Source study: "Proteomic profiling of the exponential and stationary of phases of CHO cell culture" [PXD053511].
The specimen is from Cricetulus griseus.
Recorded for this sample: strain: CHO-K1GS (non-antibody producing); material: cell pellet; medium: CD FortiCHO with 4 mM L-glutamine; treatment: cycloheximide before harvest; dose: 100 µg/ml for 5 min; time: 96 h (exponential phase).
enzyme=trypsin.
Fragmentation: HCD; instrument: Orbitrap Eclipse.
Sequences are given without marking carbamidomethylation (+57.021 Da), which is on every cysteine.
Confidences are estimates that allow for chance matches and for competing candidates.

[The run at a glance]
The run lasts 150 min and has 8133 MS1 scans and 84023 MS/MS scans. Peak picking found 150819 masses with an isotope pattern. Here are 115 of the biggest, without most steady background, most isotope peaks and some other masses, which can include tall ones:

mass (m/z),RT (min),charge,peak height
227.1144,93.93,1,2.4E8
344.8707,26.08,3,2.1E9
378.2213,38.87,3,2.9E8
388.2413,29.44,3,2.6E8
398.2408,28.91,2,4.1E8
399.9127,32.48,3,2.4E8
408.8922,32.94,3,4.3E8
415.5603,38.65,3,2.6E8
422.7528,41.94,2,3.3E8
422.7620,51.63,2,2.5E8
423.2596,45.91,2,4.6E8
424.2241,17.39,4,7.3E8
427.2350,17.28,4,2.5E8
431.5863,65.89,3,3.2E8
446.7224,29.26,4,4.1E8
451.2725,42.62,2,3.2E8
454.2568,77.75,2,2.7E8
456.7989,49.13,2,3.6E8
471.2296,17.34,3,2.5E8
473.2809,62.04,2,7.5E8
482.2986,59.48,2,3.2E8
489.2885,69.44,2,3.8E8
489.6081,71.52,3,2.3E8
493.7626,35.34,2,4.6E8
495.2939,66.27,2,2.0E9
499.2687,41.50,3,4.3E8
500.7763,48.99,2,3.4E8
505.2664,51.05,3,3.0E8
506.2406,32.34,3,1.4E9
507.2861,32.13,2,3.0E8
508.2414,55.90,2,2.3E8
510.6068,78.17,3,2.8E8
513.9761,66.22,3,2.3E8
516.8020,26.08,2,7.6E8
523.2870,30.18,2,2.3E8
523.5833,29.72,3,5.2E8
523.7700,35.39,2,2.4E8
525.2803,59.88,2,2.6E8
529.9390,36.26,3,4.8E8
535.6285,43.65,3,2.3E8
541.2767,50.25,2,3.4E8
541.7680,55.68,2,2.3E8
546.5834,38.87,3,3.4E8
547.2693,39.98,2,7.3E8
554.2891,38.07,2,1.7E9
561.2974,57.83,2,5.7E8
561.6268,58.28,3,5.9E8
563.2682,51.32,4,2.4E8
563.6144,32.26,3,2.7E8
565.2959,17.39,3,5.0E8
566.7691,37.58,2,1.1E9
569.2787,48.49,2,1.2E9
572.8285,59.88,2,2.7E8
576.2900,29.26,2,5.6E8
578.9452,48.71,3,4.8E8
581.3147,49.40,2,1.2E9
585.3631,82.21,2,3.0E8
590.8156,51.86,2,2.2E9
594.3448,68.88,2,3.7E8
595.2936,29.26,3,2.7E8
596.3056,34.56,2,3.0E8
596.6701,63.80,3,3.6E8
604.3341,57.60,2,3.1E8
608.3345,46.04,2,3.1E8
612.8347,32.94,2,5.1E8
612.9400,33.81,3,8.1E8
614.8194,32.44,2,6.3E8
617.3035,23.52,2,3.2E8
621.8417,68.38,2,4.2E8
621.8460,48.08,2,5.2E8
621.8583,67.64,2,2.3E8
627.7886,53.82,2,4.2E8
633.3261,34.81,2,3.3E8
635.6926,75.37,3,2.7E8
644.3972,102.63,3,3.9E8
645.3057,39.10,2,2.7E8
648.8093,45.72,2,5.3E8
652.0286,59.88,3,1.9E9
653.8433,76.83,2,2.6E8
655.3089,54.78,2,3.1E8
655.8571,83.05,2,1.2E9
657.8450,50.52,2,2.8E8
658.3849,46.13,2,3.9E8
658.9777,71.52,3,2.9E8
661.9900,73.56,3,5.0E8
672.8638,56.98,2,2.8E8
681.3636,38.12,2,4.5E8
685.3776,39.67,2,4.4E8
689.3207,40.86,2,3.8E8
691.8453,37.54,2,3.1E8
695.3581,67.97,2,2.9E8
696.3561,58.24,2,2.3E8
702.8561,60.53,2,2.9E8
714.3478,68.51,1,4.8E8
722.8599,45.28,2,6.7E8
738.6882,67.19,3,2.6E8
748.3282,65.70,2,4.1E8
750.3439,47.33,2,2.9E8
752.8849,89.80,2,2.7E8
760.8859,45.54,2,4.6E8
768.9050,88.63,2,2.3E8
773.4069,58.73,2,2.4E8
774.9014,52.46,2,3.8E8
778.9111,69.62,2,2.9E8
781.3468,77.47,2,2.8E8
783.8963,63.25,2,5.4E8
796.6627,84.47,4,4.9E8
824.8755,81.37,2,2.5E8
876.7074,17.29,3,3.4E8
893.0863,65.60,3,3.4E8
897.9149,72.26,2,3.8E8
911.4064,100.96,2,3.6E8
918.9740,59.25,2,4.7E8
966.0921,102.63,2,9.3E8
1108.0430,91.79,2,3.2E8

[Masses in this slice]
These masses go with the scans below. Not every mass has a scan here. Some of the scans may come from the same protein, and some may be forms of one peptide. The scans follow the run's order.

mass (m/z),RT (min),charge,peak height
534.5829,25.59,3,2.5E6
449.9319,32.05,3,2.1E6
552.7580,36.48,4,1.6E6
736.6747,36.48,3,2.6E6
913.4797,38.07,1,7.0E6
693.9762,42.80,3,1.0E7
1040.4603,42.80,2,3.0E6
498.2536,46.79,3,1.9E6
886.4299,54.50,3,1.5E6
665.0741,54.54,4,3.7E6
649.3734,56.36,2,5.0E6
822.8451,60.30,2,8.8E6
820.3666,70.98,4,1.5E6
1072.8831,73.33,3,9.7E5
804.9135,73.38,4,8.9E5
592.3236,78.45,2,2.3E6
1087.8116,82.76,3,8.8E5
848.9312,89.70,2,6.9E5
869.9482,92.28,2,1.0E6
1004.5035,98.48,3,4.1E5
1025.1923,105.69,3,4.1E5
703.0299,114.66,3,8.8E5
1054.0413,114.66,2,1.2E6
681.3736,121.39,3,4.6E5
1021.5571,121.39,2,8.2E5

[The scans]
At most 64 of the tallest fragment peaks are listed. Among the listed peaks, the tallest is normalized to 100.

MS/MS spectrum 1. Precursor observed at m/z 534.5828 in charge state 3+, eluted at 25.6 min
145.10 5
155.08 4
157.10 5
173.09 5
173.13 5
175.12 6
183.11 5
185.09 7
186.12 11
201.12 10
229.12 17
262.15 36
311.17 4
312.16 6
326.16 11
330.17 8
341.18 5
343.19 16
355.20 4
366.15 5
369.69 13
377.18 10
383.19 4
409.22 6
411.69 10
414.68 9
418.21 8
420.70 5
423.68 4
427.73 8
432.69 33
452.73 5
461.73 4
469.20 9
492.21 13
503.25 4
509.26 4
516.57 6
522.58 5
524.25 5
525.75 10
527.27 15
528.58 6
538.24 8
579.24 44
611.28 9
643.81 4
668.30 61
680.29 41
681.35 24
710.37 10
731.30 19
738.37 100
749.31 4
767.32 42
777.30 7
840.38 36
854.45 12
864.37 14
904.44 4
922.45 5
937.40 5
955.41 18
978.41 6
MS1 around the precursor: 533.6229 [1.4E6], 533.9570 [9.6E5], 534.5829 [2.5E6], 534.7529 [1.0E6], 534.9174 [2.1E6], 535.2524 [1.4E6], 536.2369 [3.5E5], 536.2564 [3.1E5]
Putative peptide: WRPSPGGPSTSDDSR 99%
Protein: Zinc finger CCHC-type and RNA-binding motif-containing protein 1 (Zcrb1, A0A8C2N728)
Matched peaks:
155.08,int PG
157.10,int PS-CO
175.12,y1
185.09,int PS
262.15,y2
326.16,b2-NH3
341.18,b6 2+
343.19,b2
369.69,b7 2+
377.18,y3
418.21,b8 2+
423.68,y8-H2O 2+
432.69,y8 2+
452.73,b9-H2O 2+
461.73,b9 2+
492.21,y4
503.25,b10-H2O 2+
509.26,b4-H2O
527.27,b4
528.58,prec-H2O 3+
538.24,y11 2+
579.24,y5
680.29,y6
681.35,b6
710.37,a7
738.37,b7
749.31,y7-H2O
767.32,y7
864.37,y8
904.44,b9-H2O
922.45,b9
978.41,y10
Apparently also in the isolation window: LDTAGSDAYR (2+, m/z 534.75): b2 229.12, b3 330.17, y3 409.22, y4 524.25, y5 611.28, y6 668.30, y8 840.38, y9 955.41

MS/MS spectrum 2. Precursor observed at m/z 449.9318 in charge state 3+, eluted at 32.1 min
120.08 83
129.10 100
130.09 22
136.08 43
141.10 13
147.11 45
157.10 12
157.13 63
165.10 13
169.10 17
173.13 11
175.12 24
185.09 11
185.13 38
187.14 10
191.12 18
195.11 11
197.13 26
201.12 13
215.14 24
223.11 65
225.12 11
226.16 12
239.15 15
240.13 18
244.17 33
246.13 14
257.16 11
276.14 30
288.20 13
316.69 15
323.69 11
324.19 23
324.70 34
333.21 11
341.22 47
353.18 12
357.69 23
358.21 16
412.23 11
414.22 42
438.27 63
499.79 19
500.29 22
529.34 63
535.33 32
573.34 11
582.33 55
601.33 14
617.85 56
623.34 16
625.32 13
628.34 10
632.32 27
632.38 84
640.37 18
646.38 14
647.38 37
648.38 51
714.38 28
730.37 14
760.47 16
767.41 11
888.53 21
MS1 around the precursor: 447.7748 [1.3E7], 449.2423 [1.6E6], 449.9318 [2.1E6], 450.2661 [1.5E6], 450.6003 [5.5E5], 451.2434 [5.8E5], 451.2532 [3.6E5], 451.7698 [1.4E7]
Putative peptide: LAFQQKPPPPPK 99%
Protein: ATP-dependent clpX-like chaperone, mitochondrial (Clpx, A0A8C2QM19)
Matched peaks:
120.08,imm. F
129.10,y1-H2O
130.09,y1-NH3
147.11,y1
157.13,a2
185.13,b2
195.11,int PP
226.16,y2-H2O
244.17,y2
257.16,int QK
276.14,int FQ
316.69,y6 2+
324.19,y3-NH3
341.22,y3
438.27,y4
500.29,y9-NH3 2+
535.33,y5
582.33,y10 2+
617.85,y11 2+
632.38,y6
760.47,y7
888.53,y8

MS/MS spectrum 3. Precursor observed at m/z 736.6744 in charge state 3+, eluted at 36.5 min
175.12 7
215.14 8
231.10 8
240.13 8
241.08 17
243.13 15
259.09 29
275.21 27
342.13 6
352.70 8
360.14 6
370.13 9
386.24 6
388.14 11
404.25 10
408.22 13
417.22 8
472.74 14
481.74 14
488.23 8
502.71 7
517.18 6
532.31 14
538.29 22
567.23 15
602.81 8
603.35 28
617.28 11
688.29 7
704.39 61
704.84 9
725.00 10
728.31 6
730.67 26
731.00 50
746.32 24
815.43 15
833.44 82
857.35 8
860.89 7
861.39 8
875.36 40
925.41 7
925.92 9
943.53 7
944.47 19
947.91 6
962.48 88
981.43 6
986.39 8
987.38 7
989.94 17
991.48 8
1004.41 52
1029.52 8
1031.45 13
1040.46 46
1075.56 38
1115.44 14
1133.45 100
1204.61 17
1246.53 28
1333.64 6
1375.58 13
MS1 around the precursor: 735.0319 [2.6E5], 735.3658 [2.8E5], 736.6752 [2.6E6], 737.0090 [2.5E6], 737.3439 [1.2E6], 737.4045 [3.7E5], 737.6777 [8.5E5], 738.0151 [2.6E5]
Putative peptide: KTEEEEEEELEETAQEKK 99%
Protein: U3 small nucleolar RNA-interacting protein 2 (Rrp9, G3H897)
Matched peaks:
215.14,int EL-CO
231.10,int TE
241.08,int EE-H2O
243.13,int EL
259.09,int EE
275.21,y2
342.13,int TEE-H2O
352.70,y6 2+
360.14,int TEE
370.13,int EEE-H2O
386.24,y3-H2O
388.14,int EEE
404.25,y3
408.22,y7-H2O 2+
417.22,y7 2+
472.74,y8-H2O 2+
481.74,y8 2+
488.23,b4
502.71,b8 2+
517.18,int EEEE
532.31,y4
538.29,y9 2+
567.23,b9 2+
602.81,y10 2+
603.35,y5
617.28,b5
688.29,b11 2+
704.39,y6
728.31,b6-H2O
730.67,prec-H2O 3+
731.00,prec-NH3 3+
746.32,b6
815.43,y7-H2O
833.44,y7
857.35,b7-H2O
860.89,y14 2+
861.39,y14 2+ 13C
875.36,b7
925.41,y15 2+
925.92,y15 2+ 13C
944.47,y8-H2O
962.48,y8
986.39,b8-H2O
987.38,b8-NH3
989.94,y16 2+
1004.41,b8
1031.45,b17 2+
1040.46,y17 2+
1075.56,y9
1115.44,b9-H2O
1133.45,b9
1204.61,y10
1246.53,b10
1333.64,y11
1375.58,b11

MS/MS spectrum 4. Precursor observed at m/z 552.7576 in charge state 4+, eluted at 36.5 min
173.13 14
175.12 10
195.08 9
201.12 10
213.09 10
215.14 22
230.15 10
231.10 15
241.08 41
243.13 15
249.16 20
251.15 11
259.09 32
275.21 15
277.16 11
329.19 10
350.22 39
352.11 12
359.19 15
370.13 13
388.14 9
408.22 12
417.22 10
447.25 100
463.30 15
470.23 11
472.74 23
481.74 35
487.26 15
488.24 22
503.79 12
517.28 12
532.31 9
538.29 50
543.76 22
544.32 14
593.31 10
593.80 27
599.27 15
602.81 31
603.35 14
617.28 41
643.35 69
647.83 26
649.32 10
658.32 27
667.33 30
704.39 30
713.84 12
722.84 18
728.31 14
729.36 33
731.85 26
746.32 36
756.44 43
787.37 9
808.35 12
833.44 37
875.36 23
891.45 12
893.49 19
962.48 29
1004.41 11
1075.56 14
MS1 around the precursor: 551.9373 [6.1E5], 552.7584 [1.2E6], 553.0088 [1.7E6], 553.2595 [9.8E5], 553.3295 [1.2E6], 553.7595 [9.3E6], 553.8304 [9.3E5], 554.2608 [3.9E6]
The same neutral mass as scan 3, in a different charge state and at about the same time. Shared peaks include that scan's y6, y7, y7 2+, y8, y8 2+, y9, y9 2+ and y10 2+.
Putative peptide: KTEEEEEEELEETAQEKK 99%
Protein: U3 small nucleolar RNA-interacting protein 2 (Rrp9, G3H897)
Matched peaks:
213.09,int TE-H2O
215.14,int EL-CO
230.15,b2
231.10,int TE
241.08,int EE-H2O
243.13,int EL
259.09,int EE
275.21,y2
359.19,b3
370.13,int EEE-H2O
388.14,int EEE
408.22,y7-H2O 2+
417.22,y7 2+
470.23,b4-H2O
472.74,y8-H2O 2+
481.74,y8 2+
488.24,b4
532.31,y4
538.29,y9 2+
593.80,y10-H2O 2+
599.27,b5-H2O
602.81,y10 2+
603.35,y5
617.28,b5
658.32,y11-H2O 2+
667.33,y11 2+
704.39,y6
722.84,y12-H2O 2+
728.31,b6-H2O
731.85,y12 2+
746.32,b6
787.37,y13-H2O 2+
833.44,y7
875.36,b7
962.48,y8
1004.41,b8
1075.56,y9

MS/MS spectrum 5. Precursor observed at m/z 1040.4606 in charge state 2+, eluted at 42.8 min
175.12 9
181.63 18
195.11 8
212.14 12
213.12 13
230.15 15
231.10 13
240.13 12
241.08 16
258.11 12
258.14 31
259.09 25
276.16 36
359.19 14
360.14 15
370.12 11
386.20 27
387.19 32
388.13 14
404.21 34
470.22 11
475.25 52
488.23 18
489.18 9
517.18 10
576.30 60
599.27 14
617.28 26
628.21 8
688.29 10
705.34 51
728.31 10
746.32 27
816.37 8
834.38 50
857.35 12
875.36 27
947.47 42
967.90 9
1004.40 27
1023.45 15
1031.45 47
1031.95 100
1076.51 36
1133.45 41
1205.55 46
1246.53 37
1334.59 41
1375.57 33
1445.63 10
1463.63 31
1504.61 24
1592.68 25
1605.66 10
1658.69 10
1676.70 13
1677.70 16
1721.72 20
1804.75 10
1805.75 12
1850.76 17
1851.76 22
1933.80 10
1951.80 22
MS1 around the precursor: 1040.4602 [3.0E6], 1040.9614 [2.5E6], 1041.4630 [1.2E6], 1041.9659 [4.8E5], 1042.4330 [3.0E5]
Against scan 4, this peptide measures about 128.09 Da lighter. The peaks in common include that scan's b2, b3, b4, b5, b6, b7 and b8. Moved by the same mass: that scan's y4 to 404.21 (y3 here), y5 to 475.25 (y4 here), y6 to 576.30 (y5 here), y7 to 705.34 (y6 here), y8 to 834.38 (y7 here).
Putative peptide: KTEEEEEEELEETAQEK 99%
Protein: U3 small nucleolar RNA-interacting protein 2 (Rrp9, G3H897)
Matched peaks:
212.14,b2-H2O
213.12,b2-NH3
230.15,b2
231.10,int TE
241.08,int EE-H2O
258.11,int QE
258.14,y2-H2O
259.09,int EE
276.16,y2
359.19,b3
360.14,int TEE
370.12,int EEE-H2O
386.20,y3-H2O
387.19,y3-NH3
388.13,int EEE
404.21,y3
470.22,b4-H2O
475.25,y4
488.23,b4
489.18,int TEEE
517.18,int EEEE
576.30,y5
599.27,b5-H2O
617.28,b5
688.29,b11 2+
705.34,y6
728.31,b6-H2O
746.32,b6
816.37,y7-H2O
834.38,y7
857.35,b7-H2O
875.36,b7
947.47,y8
1004.40,b8
1031.45,prec-H2O 2+
1031.95,prec-NH3 2+
1076.51,y9
1133.45,b9
1205.55,y10
1246.53,b10
1334.59,y11
1375.57,b11
1445.63,y12-H2O
1463.63,y12
1504.61,b12
1592.68,y13
1605.66,b13
1658.69,b14-H2O
1676.70,b14
1677.70,b14 13C
1721.72,y14
1804.75,b15
1805.75,b15 13C
1850.76,y15
1851.76,y15 13C
1933.80,b16
1951.80,y16

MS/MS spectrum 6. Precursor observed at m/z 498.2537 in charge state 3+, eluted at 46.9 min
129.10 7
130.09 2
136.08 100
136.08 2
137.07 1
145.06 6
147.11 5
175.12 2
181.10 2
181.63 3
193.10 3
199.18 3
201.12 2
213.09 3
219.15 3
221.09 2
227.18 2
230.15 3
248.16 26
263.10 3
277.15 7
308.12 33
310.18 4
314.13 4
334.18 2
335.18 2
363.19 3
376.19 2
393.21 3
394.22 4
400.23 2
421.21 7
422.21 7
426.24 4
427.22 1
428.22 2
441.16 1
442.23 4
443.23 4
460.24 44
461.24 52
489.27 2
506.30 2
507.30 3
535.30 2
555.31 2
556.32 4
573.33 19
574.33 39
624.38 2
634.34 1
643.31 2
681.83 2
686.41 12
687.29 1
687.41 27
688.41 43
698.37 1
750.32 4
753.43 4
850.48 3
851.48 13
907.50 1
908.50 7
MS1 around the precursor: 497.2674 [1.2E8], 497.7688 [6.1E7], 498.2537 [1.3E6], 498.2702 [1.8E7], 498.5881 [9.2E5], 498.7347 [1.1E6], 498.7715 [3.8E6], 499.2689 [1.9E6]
Putative peptide: YQDAYVELNHIK 90%
Protein: TRIO and F-actin binding protein (Triobp, A0A3L7I2H0)
Matched peaks:
129.10,y1-H2O
130.09,y1-NH3
136.08,imm. Y
147.11,y1
334.18,int AYV
535.30,y9-NH3 2+
624.38,y5
753.43,y6
Apparently also in the isolation window: SGYLLPDTK (2+, m/z 497.27): b2 145.06, y2 248.16, b3 308.12, y3 363.19, b4 421.21, y4 460.24, y5 573.33, y6 686.41

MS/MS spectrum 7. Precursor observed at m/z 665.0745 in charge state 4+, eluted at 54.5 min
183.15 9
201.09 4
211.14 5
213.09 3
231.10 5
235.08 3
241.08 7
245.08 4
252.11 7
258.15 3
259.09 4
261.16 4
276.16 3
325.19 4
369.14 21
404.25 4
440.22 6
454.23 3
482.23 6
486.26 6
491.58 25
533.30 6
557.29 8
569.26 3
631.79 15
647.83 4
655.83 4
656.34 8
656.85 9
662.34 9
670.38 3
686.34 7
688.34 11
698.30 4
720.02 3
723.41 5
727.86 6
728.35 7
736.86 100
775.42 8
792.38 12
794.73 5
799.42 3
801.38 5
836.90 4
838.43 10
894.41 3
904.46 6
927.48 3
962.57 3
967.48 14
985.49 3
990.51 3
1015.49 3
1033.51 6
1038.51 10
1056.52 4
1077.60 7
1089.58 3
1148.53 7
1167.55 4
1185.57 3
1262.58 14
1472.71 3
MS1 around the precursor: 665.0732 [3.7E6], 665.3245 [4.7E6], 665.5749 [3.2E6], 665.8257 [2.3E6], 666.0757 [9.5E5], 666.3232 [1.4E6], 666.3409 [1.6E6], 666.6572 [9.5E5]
Putative peptide: EEQLKIDEAEPLNDEELEEKEK 99%
Protein: SWI/SNF-related matrix-associated actin-dependent regulator of chromatin subfamily A member 5 isoform X2 (Smarca5, A0A9J7JHL2)
Matched peaks:
183.15,int PL-CO
201.09,int EA
211.14,int PL
231.10,a2
241.08,b2-H2O
245.08,int DE
258.15,y2-H2O
259.09,b2
276.16,y2
325.19,int PLN
369.14,b3-H2O
404.25,y3
440.22,int PLND
454.23,int EPLN
482.23,b4-H2O
486.26,int KIDE
491.58,y12 3+
533.30,y4
569.26,int PLNDE
631.79,y10 2+
662.34,y5
688.34,y11 2+
698.30,int PLNDEE
720.02,y18 3+
723.41,b6-H2O
727.86,y12-H2O 2+
728.35,y12-NH3 2+
736.86,y12 2+
775.42,y6
792.38,y13-H2O 2+
801.38,y13 2+
836.90,y14 2+
838.43,b7-H2O
904.46,y7
967.48,b8-H2O
985.49,b8
1015.49,y17 2+
1033.51,y8
1038.51,b9-H2O
1056.52,b9
1148.53,y9
1167.55,b10-H2O
1185.57,b10
1262.58,y10
1472.71,y12

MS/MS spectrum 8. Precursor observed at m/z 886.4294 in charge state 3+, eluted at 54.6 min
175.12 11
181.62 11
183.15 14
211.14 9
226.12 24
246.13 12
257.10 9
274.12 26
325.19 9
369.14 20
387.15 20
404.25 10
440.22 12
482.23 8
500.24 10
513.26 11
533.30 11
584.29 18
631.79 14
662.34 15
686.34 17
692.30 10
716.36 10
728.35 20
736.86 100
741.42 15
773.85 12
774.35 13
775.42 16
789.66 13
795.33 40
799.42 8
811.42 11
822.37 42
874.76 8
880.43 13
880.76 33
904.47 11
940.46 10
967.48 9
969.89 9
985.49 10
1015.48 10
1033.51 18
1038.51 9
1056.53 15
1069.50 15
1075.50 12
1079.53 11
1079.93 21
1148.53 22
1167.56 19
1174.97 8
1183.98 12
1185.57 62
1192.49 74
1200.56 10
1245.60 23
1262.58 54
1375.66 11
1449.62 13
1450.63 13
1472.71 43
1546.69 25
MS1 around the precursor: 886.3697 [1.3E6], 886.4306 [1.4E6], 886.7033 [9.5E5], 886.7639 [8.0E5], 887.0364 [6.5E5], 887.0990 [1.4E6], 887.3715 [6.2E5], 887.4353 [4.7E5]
Same neutral mass as scan 7, in a different charge state and at about the same time. Recurring here: that scan's y7, y8, y9, y10, y10 2+, y12, y12 2+ and y17 2+.
Putative peptide: EEQLKIDEAEPLNDEELEEKEK 99%
Protein: SWI/SNF-related matrix-associated actin-dependent regulator of chromatin subfamily A member 5 isoform X2 (Smarca5, A0A9J7JHL2)
Matched peaks:
183.15,int PL-CO
211.14,int PL
325.19,int PLN
369.14,b3-H2O
387.15,b3
404.25,y3
440.22,int PLND
482.23,b4-H2O
500.24,b4
533.30,y4
631.79,y10 2+
662.34,y5
728.35,y12-NH3 2+
736.86,y12 2+
741.42,b6
775.42,y6
880.43,prec-H2O 3+
880.76,prec-NH3 3+
904.47,y7
967.48,b8-H2O
985.49,b8
1015.48,y17 2+
1033.51,y8
1038.51,b9-H2O
1056.53,b9
1079.53,y18 2+
1148.53,y9
1167.56,b10-H2O
1185.57,b10
1262.58,y10
1375.66,y11
1472.71,y12
Apparently also in the isolation window: ICPQGYTCCTSEMEENLANHSR (3+, m/z 886.37): y1 175.12, b2 274.12, y4 513.26, y5 584.29, y7 811.42, y8 940.46, y9 1069.50

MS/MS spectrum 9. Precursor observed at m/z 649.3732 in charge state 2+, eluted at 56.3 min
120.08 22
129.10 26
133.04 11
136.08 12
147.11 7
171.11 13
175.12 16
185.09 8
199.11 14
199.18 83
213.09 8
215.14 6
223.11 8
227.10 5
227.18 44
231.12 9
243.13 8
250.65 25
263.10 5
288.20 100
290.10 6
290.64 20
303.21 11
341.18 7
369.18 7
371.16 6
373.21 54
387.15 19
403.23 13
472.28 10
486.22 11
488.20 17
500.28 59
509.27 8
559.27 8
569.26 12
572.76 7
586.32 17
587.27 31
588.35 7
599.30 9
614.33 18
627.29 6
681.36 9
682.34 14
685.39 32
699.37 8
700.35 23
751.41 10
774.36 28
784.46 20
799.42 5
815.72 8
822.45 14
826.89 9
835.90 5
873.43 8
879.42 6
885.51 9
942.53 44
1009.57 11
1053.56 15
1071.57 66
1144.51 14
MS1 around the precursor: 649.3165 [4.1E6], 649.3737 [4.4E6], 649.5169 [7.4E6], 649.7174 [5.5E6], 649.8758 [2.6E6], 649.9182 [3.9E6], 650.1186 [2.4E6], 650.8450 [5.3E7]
Putative peptide: LLEGTVVNVPEK 99%
Protein: ATP-dependent clpX-like chaperone, mitochondrial (Clpx, A0A8C2QM19)
Matched peaks:
129.10,y1-H2O
147.11,y1
199.18,a2
227.18,b2
373.21,y3
472.28,y4
586.32,y5
685.39,y6
784.46,y7
885.51,y8
942.53,y9
1053.56,y10-H2O
1071.57,y10
Apparently also in the isolation window: TPSSDVLVFDYTKHPAKPDPSGECNPDLR (5+, m/z 649.32): y1 175.12, b2 199.11, y2 288.20, y3 403.23, b5 488.20, y4 500.28, b6 587.27, y5 614.33, b7 700.35, y6 774.36, b8 799.42, y10 1144.51

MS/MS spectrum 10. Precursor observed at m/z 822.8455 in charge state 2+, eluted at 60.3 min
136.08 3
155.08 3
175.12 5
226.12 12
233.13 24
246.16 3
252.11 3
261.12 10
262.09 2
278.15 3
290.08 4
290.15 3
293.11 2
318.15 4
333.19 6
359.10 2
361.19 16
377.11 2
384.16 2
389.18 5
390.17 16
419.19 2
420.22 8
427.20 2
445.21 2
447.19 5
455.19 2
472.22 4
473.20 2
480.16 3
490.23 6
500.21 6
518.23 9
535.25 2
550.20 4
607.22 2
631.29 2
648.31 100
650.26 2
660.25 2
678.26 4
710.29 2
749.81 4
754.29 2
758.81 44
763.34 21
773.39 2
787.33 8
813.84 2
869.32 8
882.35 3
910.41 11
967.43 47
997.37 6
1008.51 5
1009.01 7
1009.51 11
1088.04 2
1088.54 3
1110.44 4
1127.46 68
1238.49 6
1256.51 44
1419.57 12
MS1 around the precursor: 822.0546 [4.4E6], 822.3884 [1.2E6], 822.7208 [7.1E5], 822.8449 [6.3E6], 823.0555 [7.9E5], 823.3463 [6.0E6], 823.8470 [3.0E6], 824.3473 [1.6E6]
Putative peptide: AGPYECGFDPMSSAR 99%
Protein: NADH-ubiquinone oxidoreductase chain 3 (NADH3, Q27PP8)
Matched peaks:
136.08,imm. Y
155.08,int GP
175.12,y1
226.12,b3
233.13,int PY-CO
246.16,y2
261.12,int PY
262.09,int EC-CO
290.08,int EC
293.11,int YE
318.15,int GPY
333.19,y3
361.19,a4
389.18,b4
390.17,int PYE
420.22,y4
447.19,int GPYE
480.16,int CGFD
490.23,a5
500.21,b5-H2O
518.23,b5
550.20,int PYEC
607.22,int PYECG
631.29,y6-NH3
648.31,y6
650.26,a6
660.25,b6-H2O
678.26,b6
710.29,y12 2+
749.81,y13-H2O 2+
754.29,int PYECGF
758.81,y13 2+
763.34,y7
787.33,y14 2+
813.84,prec-H2O 2+
882.35,b8
910.41,y8
967.43,y9
997.37,b9
1110.44,y10-NH3
1127.46,y10
1238.49,y11-H2O
1256.51,y11
1419.57,y12

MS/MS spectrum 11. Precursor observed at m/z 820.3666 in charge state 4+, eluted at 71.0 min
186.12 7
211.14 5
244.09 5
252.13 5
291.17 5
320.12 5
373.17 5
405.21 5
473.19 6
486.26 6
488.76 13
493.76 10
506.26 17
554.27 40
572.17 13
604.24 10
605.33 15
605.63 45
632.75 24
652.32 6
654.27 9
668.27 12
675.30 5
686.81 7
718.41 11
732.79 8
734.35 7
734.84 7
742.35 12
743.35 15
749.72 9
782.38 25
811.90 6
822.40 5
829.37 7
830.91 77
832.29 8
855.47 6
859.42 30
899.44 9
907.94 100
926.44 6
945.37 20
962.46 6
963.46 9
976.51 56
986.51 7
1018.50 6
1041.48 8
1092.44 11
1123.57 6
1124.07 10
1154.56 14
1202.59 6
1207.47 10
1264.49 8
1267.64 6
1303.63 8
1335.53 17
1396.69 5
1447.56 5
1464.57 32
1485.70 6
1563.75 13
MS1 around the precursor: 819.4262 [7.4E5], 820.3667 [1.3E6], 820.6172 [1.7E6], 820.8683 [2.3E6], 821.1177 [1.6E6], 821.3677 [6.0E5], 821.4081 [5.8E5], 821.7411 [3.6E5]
Putative peptide: CCNHPYLFDGAEPGPPYTTDMHLVTNSGK 99%
Protein: SWI/SNF-related matrix-associated actin-dependent regulator of chromatin subfamily A member 5 isoform X2 (Smarca5, A0A9J7JHL2)
Matched peaks:
186.12,y2-H2O
244.09,int DGA
252.13,int PGP
291.17,y3
320.12,int FDG
405.21,y4
473.19,b7 2+
493.76,y9 2+
506.26,y5
554.27,y15 3+
572.17,b4
604.24,b9 2+
605.33,y6
605.63,y17 3+
632.75,b10 2+
652.32,y12 2+
668.27,b11 2+
675.30,int PPYTTD
718.41,y7
732.79,b12 2+
782.38,y14 2+
822.40,y15-NH3 2+
830.91,y15 2+
832.29,b6
855.47,y8
859.42,y16 2+
899.44,y17-NH3 2+
907.94,y17 2+
945.37,b7
963.46,y18-H2O 2+
986.51,y9
1092.44,b8
1202.59,y11
1207.47,b9
1264.49,b10
1303.63,y12
1335.53,b11
1447.56,b12-NH3
1464.57,b12
1563.75,y14

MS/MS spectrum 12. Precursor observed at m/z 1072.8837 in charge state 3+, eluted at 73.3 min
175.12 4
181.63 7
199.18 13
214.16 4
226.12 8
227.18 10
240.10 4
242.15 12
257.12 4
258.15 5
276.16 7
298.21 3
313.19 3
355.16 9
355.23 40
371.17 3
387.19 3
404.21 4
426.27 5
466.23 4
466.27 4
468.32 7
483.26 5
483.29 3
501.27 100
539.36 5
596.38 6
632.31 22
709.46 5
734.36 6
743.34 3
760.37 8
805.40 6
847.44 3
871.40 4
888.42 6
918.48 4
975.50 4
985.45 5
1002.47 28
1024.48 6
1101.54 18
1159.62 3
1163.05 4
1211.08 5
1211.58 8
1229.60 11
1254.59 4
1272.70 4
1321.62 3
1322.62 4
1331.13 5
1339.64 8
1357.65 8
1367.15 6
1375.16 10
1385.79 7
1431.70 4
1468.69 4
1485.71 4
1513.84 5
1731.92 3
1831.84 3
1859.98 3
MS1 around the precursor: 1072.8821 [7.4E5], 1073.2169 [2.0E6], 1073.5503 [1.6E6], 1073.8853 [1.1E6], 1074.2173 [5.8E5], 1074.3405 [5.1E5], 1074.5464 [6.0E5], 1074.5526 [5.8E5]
Putative peptide: LLQIAGISPHGNALGASMQQQVNQQMPQEK 99%
Protein: ATP-dependent clpX-like chaperone, mitochondrial (Clpx, A0A8C2QM19)
Matched peaks:
199.18,a2
214.16,int LQ-CO
226.12,int PQ
227.18,b2
242.15,int LQ
257.12,int QQ
258.15,y2-H2O
276.16,y2
313.19,int QIA
355.16,int PQE
355.23,b3
371.17,int NQQ
387.19,y3-NH3
404.21,y3
426.27,int LQIA
468.32,b4
483.26,y4-H2O
501.27,y4
539.36,b5
596.38,b6
632.31,y5
709.46,b7
734.36,y12-H2O 2+
743.34,y6-NH3
760.37,y6
871.40,y7-NH3
888.42,y7
985.45,y8-NH3
1002.47,y8
1101.54,y9
1211.08,y22 2+
1211.58,y10-H2O
1229.60,y10
1254.59,y23 2+
1272.70,b13
1331.13,y25-NH3 2+
1339.64,y25 2+
1357.65,y11
1375.16,y26 2+
1385.79,b14
1431.70,y27 2+
1468.69,y12-NH3
1485.71,y12
1513.84,b16
1731.92,b18
1831.84,y16
1859.98,b19

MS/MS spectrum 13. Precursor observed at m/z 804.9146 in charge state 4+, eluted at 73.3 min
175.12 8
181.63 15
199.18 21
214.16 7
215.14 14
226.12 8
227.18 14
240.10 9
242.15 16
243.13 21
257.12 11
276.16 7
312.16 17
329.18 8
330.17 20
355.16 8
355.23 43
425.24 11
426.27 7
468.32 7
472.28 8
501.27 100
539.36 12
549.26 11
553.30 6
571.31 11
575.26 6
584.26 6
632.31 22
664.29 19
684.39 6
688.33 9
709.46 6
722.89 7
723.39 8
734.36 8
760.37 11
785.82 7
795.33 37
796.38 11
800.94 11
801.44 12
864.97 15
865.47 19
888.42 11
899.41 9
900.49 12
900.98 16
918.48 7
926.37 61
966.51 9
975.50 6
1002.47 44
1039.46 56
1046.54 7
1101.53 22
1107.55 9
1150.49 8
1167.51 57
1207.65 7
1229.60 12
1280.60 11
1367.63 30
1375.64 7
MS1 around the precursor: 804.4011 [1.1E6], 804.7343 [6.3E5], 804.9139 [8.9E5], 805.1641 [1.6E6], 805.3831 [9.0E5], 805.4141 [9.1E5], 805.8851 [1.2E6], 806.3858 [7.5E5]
The same neutral mass as scan 12, at another charge and at about the same time. Shared peaks include scan 12's y2, y4, y5, y6, y7, y8, y9 and y10.
Putative peptide: LLQIAGISPHGNALGASMQQQVNQQMPQEK 90%
Protein: ATP-dependent clpX-like chaperone, mitochondrial (Clpx, A0A8C2QM19)
Matched peaks:
199.18,a2
227.18,b2
242.15,int IAG
276.16,y2
329.18,int AGIS
355.16,int PQE
355.23,b3
426.27,int LQIA
468.32,b4
501.27,y4
539.36,b5
632.31,y5
684.39,b14-H2O 2+
709.46,b7
734.36,y12-H2O 2+
760.37,y6
800.94,b17 2+
801.44,b17 2+ 13C
888.42,y7
1002.47,y8
1101.53,y9
1229.60,y10
Apparently also in the isolation window: IESIQLMMDSETGR (2+, m/z 805.38): y1 175.12, b2 243.13, b3 330.17, y5 549.26, b5 571.31, y6 664.29, y7 795.33, y8 926.37, y9 1039.46, y10 1167.51, y11 1280.60, y12 1367.63

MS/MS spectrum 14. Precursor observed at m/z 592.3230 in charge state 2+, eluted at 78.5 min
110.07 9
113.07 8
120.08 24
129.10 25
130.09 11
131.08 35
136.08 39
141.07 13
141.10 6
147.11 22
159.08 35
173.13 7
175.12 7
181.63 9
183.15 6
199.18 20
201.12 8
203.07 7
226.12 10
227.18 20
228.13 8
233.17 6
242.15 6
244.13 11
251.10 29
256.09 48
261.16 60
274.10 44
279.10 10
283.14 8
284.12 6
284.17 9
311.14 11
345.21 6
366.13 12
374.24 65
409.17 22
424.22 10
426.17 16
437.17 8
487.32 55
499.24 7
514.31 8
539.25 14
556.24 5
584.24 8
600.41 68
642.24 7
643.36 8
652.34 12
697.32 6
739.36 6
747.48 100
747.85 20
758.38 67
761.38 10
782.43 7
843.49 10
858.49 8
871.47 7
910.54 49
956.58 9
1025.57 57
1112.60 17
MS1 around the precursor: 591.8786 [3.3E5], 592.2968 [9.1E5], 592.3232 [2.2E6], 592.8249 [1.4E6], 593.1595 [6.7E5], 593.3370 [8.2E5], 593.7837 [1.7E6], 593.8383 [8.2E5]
Putative peptide: ASDYFLLLNK 99%
Protein: Protein XRP2 (Rp2, G3IFQ5)
Matched peaks:
120.08,imm. F
129.10,y1-H2O
130.09,y1-NH3
131.08,a2
136.08,imm. Y
141.07,b2-H2O
147.11,y1
159.08,b2
199.18,int LL-CO
203.07,int SD
227.18,int LL
228.13,int LN
244.13,y2-NH3
251.10,int DY-CO
256.09,b3-H2O
261.16,y2
274.10,b3
279.10,int DY
283.14,int YF-CO
311.14,int YF
366.13,int SDY
374.24,y3
409.17,a4
424.22,int YFL
426.17,int DYF
437.17,b4
487.32,y4
539.25,int DYFL
556.24,a5
584.24,b5
600.41,y5
697.32,b6
747.48,y6
910.54,y7
1025.57,y8
1112.60,y9

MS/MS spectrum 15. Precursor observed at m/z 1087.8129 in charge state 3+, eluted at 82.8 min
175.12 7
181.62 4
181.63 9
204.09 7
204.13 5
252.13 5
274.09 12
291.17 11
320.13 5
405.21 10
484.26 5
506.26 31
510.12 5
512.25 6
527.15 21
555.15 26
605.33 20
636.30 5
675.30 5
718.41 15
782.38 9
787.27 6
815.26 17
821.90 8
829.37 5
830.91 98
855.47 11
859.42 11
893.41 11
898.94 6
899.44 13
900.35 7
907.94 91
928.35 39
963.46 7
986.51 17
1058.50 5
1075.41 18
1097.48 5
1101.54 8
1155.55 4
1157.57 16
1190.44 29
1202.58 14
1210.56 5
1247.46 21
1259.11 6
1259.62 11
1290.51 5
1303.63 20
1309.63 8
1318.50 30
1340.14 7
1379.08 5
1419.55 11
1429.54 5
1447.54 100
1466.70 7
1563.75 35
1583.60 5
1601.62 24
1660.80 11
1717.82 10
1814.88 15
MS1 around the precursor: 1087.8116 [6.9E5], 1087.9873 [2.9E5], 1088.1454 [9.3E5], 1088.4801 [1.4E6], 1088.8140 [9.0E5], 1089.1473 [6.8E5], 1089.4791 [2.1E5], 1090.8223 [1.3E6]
Relative to scan 11, this peptide measures about 17.02 Da lighter. Recurring here: that scan's y9, y11, y12, y14, y14 2+, y15 2+, y16 2+ and y17 2+. Moved by the same mass: scan 11's b4 to 555.15, b6 to 815.26, b7 to 928.35, b8 to 1075.41, b9 to 1190.44.
Putative peptide: CCN[-17.0265]HPYLFDGAEPGPPYTTDMHLVTNSGK 75%; alternatively other 25%
Protein: SWI/SNF-related matrix-associated actin-dependent regulator of chromatin subfamily A member 5 isoform X2 (Smarca5, A0A9J7JHL2), if the peptide is right
Matched peaks:
204.13,y2
252.13,int PGP
291.17,y3
320.13,int FDG
405.21,y4
506.26,y5
512.25,int PGPPY
527.15,a4
555.15,b4
605.33,y6
636.30,int PYLFD
675.30,int PPYTTD
718.41,y7
782.38,y14 2+
787.27,a6
815.26,b6
821.90,y15-H2O 2+
830.91,y15 2+
855.47,y8
859.42,y16 2+
898.94,y17-H2O 2+
899.44,y17-NH3 2+
900.35,a7
907.94,y17 2+
928.35,b7
963.46,y18-H2O 2+
986.51,y9
1075.41,b8
1101.54,y10
1190.44,b9
1202.58,y11
1247.46,b10
1290.51,a11
1303.63,y12
1318.50,b11
1419.55,a12
1429.54,b12-H2O
1447.54,b12
1466.70,y13
1563.75,y14
1583.60,b14-H2O
1601.62,b14
1660.80,y15
1717.82,y16
1814.88,y17

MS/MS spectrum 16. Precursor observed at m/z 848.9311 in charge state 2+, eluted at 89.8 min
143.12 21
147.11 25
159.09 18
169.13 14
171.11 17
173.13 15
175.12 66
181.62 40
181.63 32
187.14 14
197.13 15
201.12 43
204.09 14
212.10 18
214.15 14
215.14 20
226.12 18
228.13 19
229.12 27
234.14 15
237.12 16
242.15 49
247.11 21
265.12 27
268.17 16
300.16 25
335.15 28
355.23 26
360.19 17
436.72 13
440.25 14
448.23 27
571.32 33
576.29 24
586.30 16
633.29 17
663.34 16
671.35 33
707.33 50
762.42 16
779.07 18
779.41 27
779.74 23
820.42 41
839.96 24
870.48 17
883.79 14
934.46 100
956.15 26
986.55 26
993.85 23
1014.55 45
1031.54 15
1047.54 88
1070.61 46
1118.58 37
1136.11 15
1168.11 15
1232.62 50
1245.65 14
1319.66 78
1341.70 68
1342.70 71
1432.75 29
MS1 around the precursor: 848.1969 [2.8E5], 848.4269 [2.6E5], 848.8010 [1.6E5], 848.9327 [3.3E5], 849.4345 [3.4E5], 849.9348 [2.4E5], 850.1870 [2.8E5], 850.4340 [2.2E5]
Putative peptide: YTISNALNLMQICR 99%
Protein: Ribonuclease P protein subunit p30 (Rpp30, G3H3V1)
Matched peaks:
175.12,y1
237.12,a2
247.11,b2-H2O
265.12,b2
335.15,y2
360.19,b3-H2O
448.23,y3
576.29,y4
633.29,b6-NH3
707.33,y5
820.42,y6
934.46,y7
1047.54,y8
1118.58,y9
1232.62,y10
1319.66,y11
1432.75,y12

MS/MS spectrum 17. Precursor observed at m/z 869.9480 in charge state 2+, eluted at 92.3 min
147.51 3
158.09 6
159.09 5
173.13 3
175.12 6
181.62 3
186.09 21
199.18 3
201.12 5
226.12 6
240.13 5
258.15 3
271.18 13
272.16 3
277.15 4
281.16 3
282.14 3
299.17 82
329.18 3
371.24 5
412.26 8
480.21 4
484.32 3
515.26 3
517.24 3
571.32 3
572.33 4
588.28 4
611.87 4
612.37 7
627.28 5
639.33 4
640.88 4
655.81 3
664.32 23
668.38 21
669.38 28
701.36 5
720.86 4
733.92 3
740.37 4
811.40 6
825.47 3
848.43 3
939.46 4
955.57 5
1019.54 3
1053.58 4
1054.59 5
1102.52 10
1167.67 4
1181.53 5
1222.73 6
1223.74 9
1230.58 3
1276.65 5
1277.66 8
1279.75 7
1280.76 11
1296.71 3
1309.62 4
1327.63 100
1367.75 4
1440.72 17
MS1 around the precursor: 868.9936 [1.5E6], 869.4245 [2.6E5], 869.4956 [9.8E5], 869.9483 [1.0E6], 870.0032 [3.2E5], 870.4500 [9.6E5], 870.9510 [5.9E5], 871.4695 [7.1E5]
Putative peptide: NAIIPQYQALFSMDK 99%
Protein: ATP-dependent clpX-like chaperone, mitochondrial (Clpx, A0A8C2QM19)
Matched peaks:
158.09,a2
186.09,b2
226.12,int PQ
271.18,a3
281.16,b3-H2O
282.14,b3-NH3
299.17,b3
412.26,b4
480.21,y4
517.24,int PQYQ
588.28,int PQYQA
627.28,y5
655.81,y11-NH3 2+
664.32,y11 2+
701.36,int PQYQAL
720.86,y12 2+
740.37,y6
811.40,y7
939.46,y8
1102.52,y9
1230.58,y10
1309.62,y11-H2O
1327.63,y11
1440.72,y12
Apparently also in the isolation window: SLAWGPGLQATAVLPVR (2+, m/z 868.50): y1 175.12, b2 201.12, b3 272.16, y3 371.24, y4 484.32, b5 515.26

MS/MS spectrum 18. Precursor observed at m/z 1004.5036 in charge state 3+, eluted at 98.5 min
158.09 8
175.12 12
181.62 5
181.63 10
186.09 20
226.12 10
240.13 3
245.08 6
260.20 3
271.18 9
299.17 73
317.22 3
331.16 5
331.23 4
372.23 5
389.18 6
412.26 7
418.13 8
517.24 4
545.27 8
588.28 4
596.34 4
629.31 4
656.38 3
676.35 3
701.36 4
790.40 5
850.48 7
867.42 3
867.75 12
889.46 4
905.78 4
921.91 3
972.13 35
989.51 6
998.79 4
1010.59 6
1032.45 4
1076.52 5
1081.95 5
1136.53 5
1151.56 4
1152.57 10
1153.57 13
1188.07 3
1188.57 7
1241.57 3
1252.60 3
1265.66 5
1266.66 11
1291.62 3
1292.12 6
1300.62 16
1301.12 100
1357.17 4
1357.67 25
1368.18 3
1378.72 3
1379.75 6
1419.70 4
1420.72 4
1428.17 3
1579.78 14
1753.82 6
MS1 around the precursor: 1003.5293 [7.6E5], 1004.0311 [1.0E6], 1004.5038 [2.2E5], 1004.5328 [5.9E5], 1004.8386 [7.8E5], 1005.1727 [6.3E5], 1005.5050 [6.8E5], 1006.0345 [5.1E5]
Against scan 17, this peptide measures about 1272.61 Da heavier. The peaks in common include scan 17's b2, b3 and b4. Shifted by that mass, divided by the ion's charge: that scan's y11 2+ to 1300.62 (y22 2+ here), y12 2+ to 1357.17 (y23 2+ here).
Putative peptide: NAIIPQYQALFSMDKCELNVTEDALK 90%
Protein: ATP-dependent clpX-like chaperone, mitochondrial (Clpx, A0A8C2QM19)
Matched peaks:
158.09,a2
186.09,b2
260.20,y2
271.18,a3
299.17,b3
331.23,y3
389.18,int PQY
412.26,b4
517.24,int PQYQ
588.28,int PQYQA
676.35,y6
701.36,y12-H2O 2+
889.46,y8
1188.07,y20 2+
1188.57,y20 2+ 13C
1291.62,y11
1292.12,y22-NH3 2+
1300.62,y22 2+
1357.17,y23 2+

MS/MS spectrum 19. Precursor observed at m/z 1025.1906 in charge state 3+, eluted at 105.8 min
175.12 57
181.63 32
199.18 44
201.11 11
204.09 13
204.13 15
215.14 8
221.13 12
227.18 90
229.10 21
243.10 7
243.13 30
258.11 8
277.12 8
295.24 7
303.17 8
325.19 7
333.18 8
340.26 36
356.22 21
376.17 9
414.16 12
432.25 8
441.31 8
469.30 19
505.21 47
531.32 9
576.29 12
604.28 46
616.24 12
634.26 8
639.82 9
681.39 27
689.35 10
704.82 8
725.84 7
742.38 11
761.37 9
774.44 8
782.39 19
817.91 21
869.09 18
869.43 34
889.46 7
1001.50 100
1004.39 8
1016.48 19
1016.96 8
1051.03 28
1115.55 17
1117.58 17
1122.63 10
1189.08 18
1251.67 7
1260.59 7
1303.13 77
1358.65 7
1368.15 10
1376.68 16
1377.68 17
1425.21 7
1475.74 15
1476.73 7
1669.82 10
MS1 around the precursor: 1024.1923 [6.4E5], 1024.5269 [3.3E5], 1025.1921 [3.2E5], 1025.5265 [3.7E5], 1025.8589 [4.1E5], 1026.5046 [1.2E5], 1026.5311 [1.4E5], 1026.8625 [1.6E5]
Putative peptide: LLLEPMFEVPNSDIVCVEVDKDVVEGK 99%
Protein: ATP-dependent clpX-like chaperone, mitochondrial (Clpx, A0A8C2QM19)
Matched peaks:
199.18,a2
201.11,int PM-CO
204.13,y2
215.14,int LE-CO
227.18,b2
229.10,int PM
243.13,int LE
277.12,int FE
333.18,y3
340.26,b3
356.22,int LLE
376.17,int PMF
414.16,int PNSD
432.25,y4
441.31,a4
469.30,b4
505.21,int EPMF
531.32,y5
604.28,int PMFEV
774.44,y7
889.46,y8
1001.50,y18 2+
1051.03,y19 2+
1115.55,y20 2+
1117.58,y10
1189.08,y21 2+
1303.13,y23 2+
1376.68,y12
1377.68,y12 13C
1475.74,y13

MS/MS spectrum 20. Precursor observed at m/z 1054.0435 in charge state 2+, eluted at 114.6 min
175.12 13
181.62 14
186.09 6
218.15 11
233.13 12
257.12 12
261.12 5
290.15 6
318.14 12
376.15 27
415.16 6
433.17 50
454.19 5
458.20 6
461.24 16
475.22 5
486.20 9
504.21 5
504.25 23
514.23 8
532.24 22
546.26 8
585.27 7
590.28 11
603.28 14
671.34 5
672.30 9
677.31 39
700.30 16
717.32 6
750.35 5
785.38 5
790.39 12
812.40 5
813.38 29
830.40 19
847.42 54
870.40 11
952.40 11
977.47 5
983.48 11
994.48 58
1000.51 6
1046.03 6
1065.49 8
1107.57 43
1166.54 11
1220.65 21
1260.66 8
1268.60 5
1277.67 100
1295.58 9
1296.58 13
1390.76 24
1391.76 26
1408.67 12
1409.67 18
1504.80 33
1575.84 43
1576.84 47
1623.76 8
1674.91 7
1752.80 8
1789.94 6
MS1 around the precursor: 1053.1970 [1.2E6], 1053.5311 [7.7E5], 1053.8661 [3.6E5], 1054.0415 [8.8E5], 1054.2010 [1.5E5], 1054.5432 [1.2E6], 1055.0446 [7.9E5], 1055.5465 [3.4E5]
Putative peptide: GPYDVANLGLLFGLSENEAK 99%
Protein: Ribonuclease P protein subunit p30 (Rpp30, G3H3V1)
Matched peaks:
186.09,int AN
218.15,y2
233.13,int PY-CO
261.12,int PY
290.15,a3
318.14,b3
376.15,int PYD
415.16,b4-H2O
433.17,b4
461.24,y4
475.22,int PYDV
504.25,a5
514.23,b5-H2O
532.24,b5
546.26,int PYDVA
585.27,b6-H2O
590.28,y5
603.28,b6
677.31,y6
700.30,b7-NH3
717.32,b7
790.39,y7
812.40,b8-H2O
813.38,b8-NH3
830.40,b8
847.42,y8
870.40,b9-NH3
977.47,y9-NH3
983.48,b10-NH3
994.48,y9
1000.51,b10
1107.57,y10
1220.65,y11
1260.66,b12
1277.67,y12
1390.76,y13
1391.76,y13 13C
1504.80,y14
1575.84,y15
1576.84,y15 13C
1674.91,y16
1789.94,y17

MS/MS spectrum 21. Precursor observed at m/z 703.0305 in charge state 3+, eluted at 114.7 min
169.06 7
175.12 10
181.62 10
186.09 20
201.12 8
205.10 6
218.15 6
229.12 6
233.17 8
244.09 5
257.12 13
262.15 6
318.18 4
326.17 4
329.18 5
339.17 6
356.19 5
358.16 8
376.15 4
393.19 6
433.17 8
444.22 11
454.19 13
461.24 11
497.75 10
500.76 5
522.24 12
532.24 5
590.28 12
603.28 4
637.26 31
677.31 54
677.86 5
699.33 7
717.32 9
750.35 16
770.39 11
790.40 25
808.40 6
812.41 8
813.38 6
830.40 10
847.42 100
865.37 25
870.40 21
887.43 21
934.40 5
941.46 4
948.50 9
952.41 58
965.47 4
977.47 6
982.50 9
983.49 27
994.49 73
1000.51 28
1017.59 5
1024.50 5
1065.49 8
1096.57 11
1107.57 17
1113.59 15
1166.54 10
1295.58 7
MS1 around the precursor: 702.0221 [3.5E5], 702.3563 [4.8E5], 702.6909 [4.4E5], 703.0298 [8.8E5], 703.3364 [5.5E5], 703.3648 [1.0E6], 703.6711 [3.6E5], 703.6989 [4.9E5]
Same neutral mass as scan 20, in a different charge state and at about the same time. Recurring here: scan 20's y2, y4, y5, y6, y7, y8, y9 and y10.
Putative peptide: GPYDVANLGLLFGLSENEAK 99%
Protein: Ribonuclease P protein subunit p30 (Rpp30, G3H3V1)
Matched peaks:
201.12,y2-NH3
205.10,int FG
218.15,y2
244.09,int EN
318.18,int LFG
329.18,y3-H2O
376.15,int PYD
433.17,b4
461.24,y4
497.75,y9 2+
532.24,b5
590.28,y5
603.28,b6
677.31,y6
717.32,b7
790.40,y7
813.38,b8-NH3
830.40,b8
847.42,y8
870.40,b9-NH3
887.43,b9
977.47,y9-NH3
982.50,b10-H2O
983.49,b10-NH3
994.49,y9
1000.51,b10
1096.57,b11-NH3
1107.57,y10
1113.59,b11
Apparently also in the isolation window: GQAVEDVLETLSDIDEMSR (3+, m/z 703.00): y1 175.12, b2 186.09, b3 257.12, y2 262.15, b4 356.19, y3 393.19, y4 522.24, y5 637.26, b7 699.33, y6 750.35, b8 812.41, y7 865.37, b9 941.46, y8 952.41, y9 1065.49, y10 1166.54, y11 1295.58

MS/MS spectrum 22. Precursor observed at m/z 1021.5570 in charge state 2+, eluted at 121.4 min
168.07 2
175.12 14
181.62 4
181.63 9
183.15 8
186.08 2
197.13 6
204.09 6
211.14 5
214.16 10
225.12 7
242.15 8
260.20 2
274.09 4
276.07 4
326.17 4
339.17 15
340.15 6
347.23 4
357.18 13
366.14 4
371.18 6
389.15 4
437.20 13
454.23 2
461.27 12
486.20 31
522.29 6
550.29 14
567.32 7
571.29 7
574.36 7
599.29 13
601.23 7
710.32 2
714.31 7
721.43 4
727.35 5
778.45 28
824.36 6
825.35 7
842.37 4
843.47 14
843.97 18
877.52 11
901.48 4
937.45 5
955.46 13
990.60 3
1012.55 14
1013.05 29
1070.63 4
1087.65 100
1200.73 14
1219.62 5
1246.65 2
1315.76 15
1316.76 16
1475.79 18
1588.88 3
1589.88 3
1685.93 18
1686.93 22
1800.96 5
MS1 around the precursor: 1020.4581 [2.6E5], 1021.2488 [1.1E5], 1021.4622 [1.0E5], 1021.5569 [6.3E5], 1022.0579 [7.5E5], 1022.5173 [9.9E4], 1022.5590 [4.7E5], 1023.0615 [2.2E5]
Putative peptide: QLDPLCDIPLVGFINSLK 99%
Protein: U3 small nucleolar RNA-interacting protein 2 (Rrp9, G3H897)
Matched peaks:
183.15,int PL-CO
211.14,int PL
214.16,a2
225.12,b2-NH3
242.15,b2
260.20,y2
276.07,int CD
326.17,int LDP
339.17,b3-H2O
340.15,b3-NH3
347.23,y3
357.18,b3
371.18,int PLC
389.15,int LCD
437.20,b4-NH3
454.23,b4
461.27,y4
486.20,int DPLC
550.29,b5-NH3
567.32,b5
574.36,y5
599.29,int PLCDI
710.32,b6-NH3
721.43,y6
727.35,b6
778.45,y7
824.36,b7-H2O
825.35,b7-NH3
842.37,b7
843.47,y15 2+
843.97,y15 2+ 13C
877.52,y8
937.45,b8-H2O
955.46,b8
990.60,y9
1012.55,prec-H2O 2+
1013.05,prec-NH3 2+
1070.63,y10-NH3
1087.65,y10
1200.73,y11
1246.65,b11-H2O
1315.76,y12
1316.76,y12 13C
1475.79,y13
1588.88,y14
1589.88,y14 13C
1685.93,y15
1686.93,y15 13C
1800.96,y16

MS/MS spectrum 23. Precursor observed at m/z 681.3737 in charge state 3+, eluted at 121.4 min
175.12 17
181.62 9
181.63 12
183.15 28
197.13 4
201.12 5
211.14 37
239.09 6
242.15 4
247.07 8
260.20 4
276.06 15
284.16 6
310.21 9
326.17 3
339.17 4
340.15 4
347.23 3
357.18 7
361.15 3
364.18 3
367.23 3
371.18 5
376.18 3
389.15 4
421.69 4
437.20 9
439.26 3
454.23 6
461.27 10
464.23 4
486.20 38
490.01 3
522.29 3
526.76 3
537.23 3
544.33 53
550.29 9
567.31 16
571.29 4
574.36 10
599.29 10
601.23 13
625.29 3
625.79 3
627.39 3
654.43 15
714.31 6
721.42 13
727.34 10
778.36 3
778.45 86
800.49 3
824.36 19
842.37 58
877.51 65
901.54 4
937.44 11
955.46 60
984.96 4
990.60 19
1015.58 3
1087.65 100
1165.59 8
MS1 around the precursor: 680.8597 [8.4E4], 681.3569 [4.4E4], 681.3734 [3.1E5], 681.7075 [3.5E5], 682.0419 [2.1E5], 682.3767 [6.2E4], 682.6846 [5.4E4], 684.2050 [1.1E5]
The same neutral mass as scan 22, at another charge and at about the same time. The peaks in common include scan 22's y3, y4, y5, y6, y7, y8, y9 and y10.
Putative peptide: QLDPLCDIPLVGFINSLK 99%
Protein: U3 small nucleolar RNA-interacting protein 2 (Rrp9, G3H897)
Matched peaks:
183.15,int PL-CO
201.12,int SL
211.14,int PL
242.15,b2
260.20,y2
276.06,int CD
310.21,int PLV
326.17,int LDP
339.17,b3-H2O
340.15,b3-NH3
347.23,y3
357.18,b3
367.23,int PLVG
371.18,int PLC
389.15,int LCD
437.20,b4-NH3
439.26,y8 2+
454.23,b4
461.27,y4
486.20,int DPLC
544.33,y10 2+
550.29,b5-NH3
567.31,b5
574.36,y5
599.29,int PLCDI
627.39,int PLVGFI
721.42,y6
727.34,b6
778.45,y7
824.36,b7-H2O
842.37,b7
877.51,y8
937.44,b8-H2O
955.46,b8
990.60,y9
1087.65,y10
1165.59,b10

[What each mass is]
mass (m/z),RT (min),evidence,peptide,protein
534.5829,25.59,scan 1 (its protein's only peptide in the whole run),WRPSPGGPSTSDDSR,Zcrb1 (rests on one peptide)
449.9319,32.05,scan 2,LAFQQKPPPPPK,Clpx
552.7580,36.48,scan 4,KTEEEEEEELEETAQEKK,Rrp9
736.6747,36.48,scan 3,KTEEEEEEELEETAQEKK,Rrp9
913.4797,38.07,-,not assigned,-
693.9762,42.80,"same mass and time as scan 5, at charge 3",KTEEEEEEELEETAQEK,Rrp9
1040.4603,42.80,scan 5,KTEEEEEEELEETAQEK,Rrp9
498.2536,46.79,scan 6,YQDAYVELNHIK,Triobp
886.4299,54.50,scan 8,EEQLKIDEAEPLNDEELEEKEK,Smarca5
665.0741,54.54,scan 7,EEQLKIDEAEPLNDEELEEKEK,Smarca5
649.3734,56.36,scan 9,LLEGTVVNVPEK,Clpx
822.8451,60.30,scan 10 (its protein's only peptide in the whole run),AGPYECGFDPMSSAR,NADH3 (rests on one peptide)
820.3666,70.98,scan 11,CCNHPYLFDGAEPGPPYTTDMHLVTNSGK,Smarca5
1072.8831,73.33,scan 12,LLQIAGISPHGNALGASMQQQVNQQMPQEK,Clpx
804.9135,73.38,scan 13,LLQIAGISPHGNALGASMQQQVNQQMPQEK,Clpx
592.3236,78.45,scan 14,ASDYFLLLNK,Rp2
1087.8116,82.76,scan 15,CCN[-17.0265]HPYLFDGAEPGPPYTTDMHLVTNSGK (uncertain),"Smarca5, if the peptide is right"
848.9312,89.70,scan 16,YTISNALNLMQICR,Rpp30
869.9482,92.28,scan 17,NAIIPQYQALFSMDK,Clpx
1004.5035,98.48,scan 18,NAIIPQYQALFSMDKCELNVTEDALK,Clpx
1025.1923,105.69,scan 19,LLLEPMFEVPNSDIVCVEVDKDVVEGK,Clpx
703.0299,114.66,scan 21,GPYDVANLGLLFGLSENEAK,Rpp30
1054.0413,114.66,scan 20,GPYDVANLGLLFGLSENEAK,Rpp30
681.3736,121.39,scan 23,QLDPLCDIPLVGFINSLK,Rrp9
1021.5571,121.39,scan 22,QLDPLCDIPLVGFINSLK,Rrp9

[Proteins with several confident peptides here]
- Scans 2, 9, 12, 13, 17, 18 and 19: 6 peptides of ATP-dependent clpX-like chaperone, mitochondrial (Clpx, A0A8C2QM19). These scans cover residues 159-170, 240-269, 387-398, 523-548 and 571-597 of its 633 residues.
- Scans 3, 4, 5, 22 and 23: 3 peptides of U3 small nucleolar RNA-interacting protein 2 (Rrp9, G3H897). These scans cover residues 62-79 and 411-428 of its 475 residues.
- Scans 7, 8 and 11: 2 peptides of SWI/SNF-related matrix-associated actin-dependent regulator of chromatin subfamily A member 5 isoform X2 (Smarca5, A0A9J7JHL2). These scans cover residues 464-492 and 823-844 of its 1060 residues. Scan 15 may belong here too.
- Scans 16, 20 and 21: 2 peptides of Ribonuclease P protein subunit p30 (Rpp30, G3H3V1). These scans cover residues 168-181 and 199-218 of its 268 residues.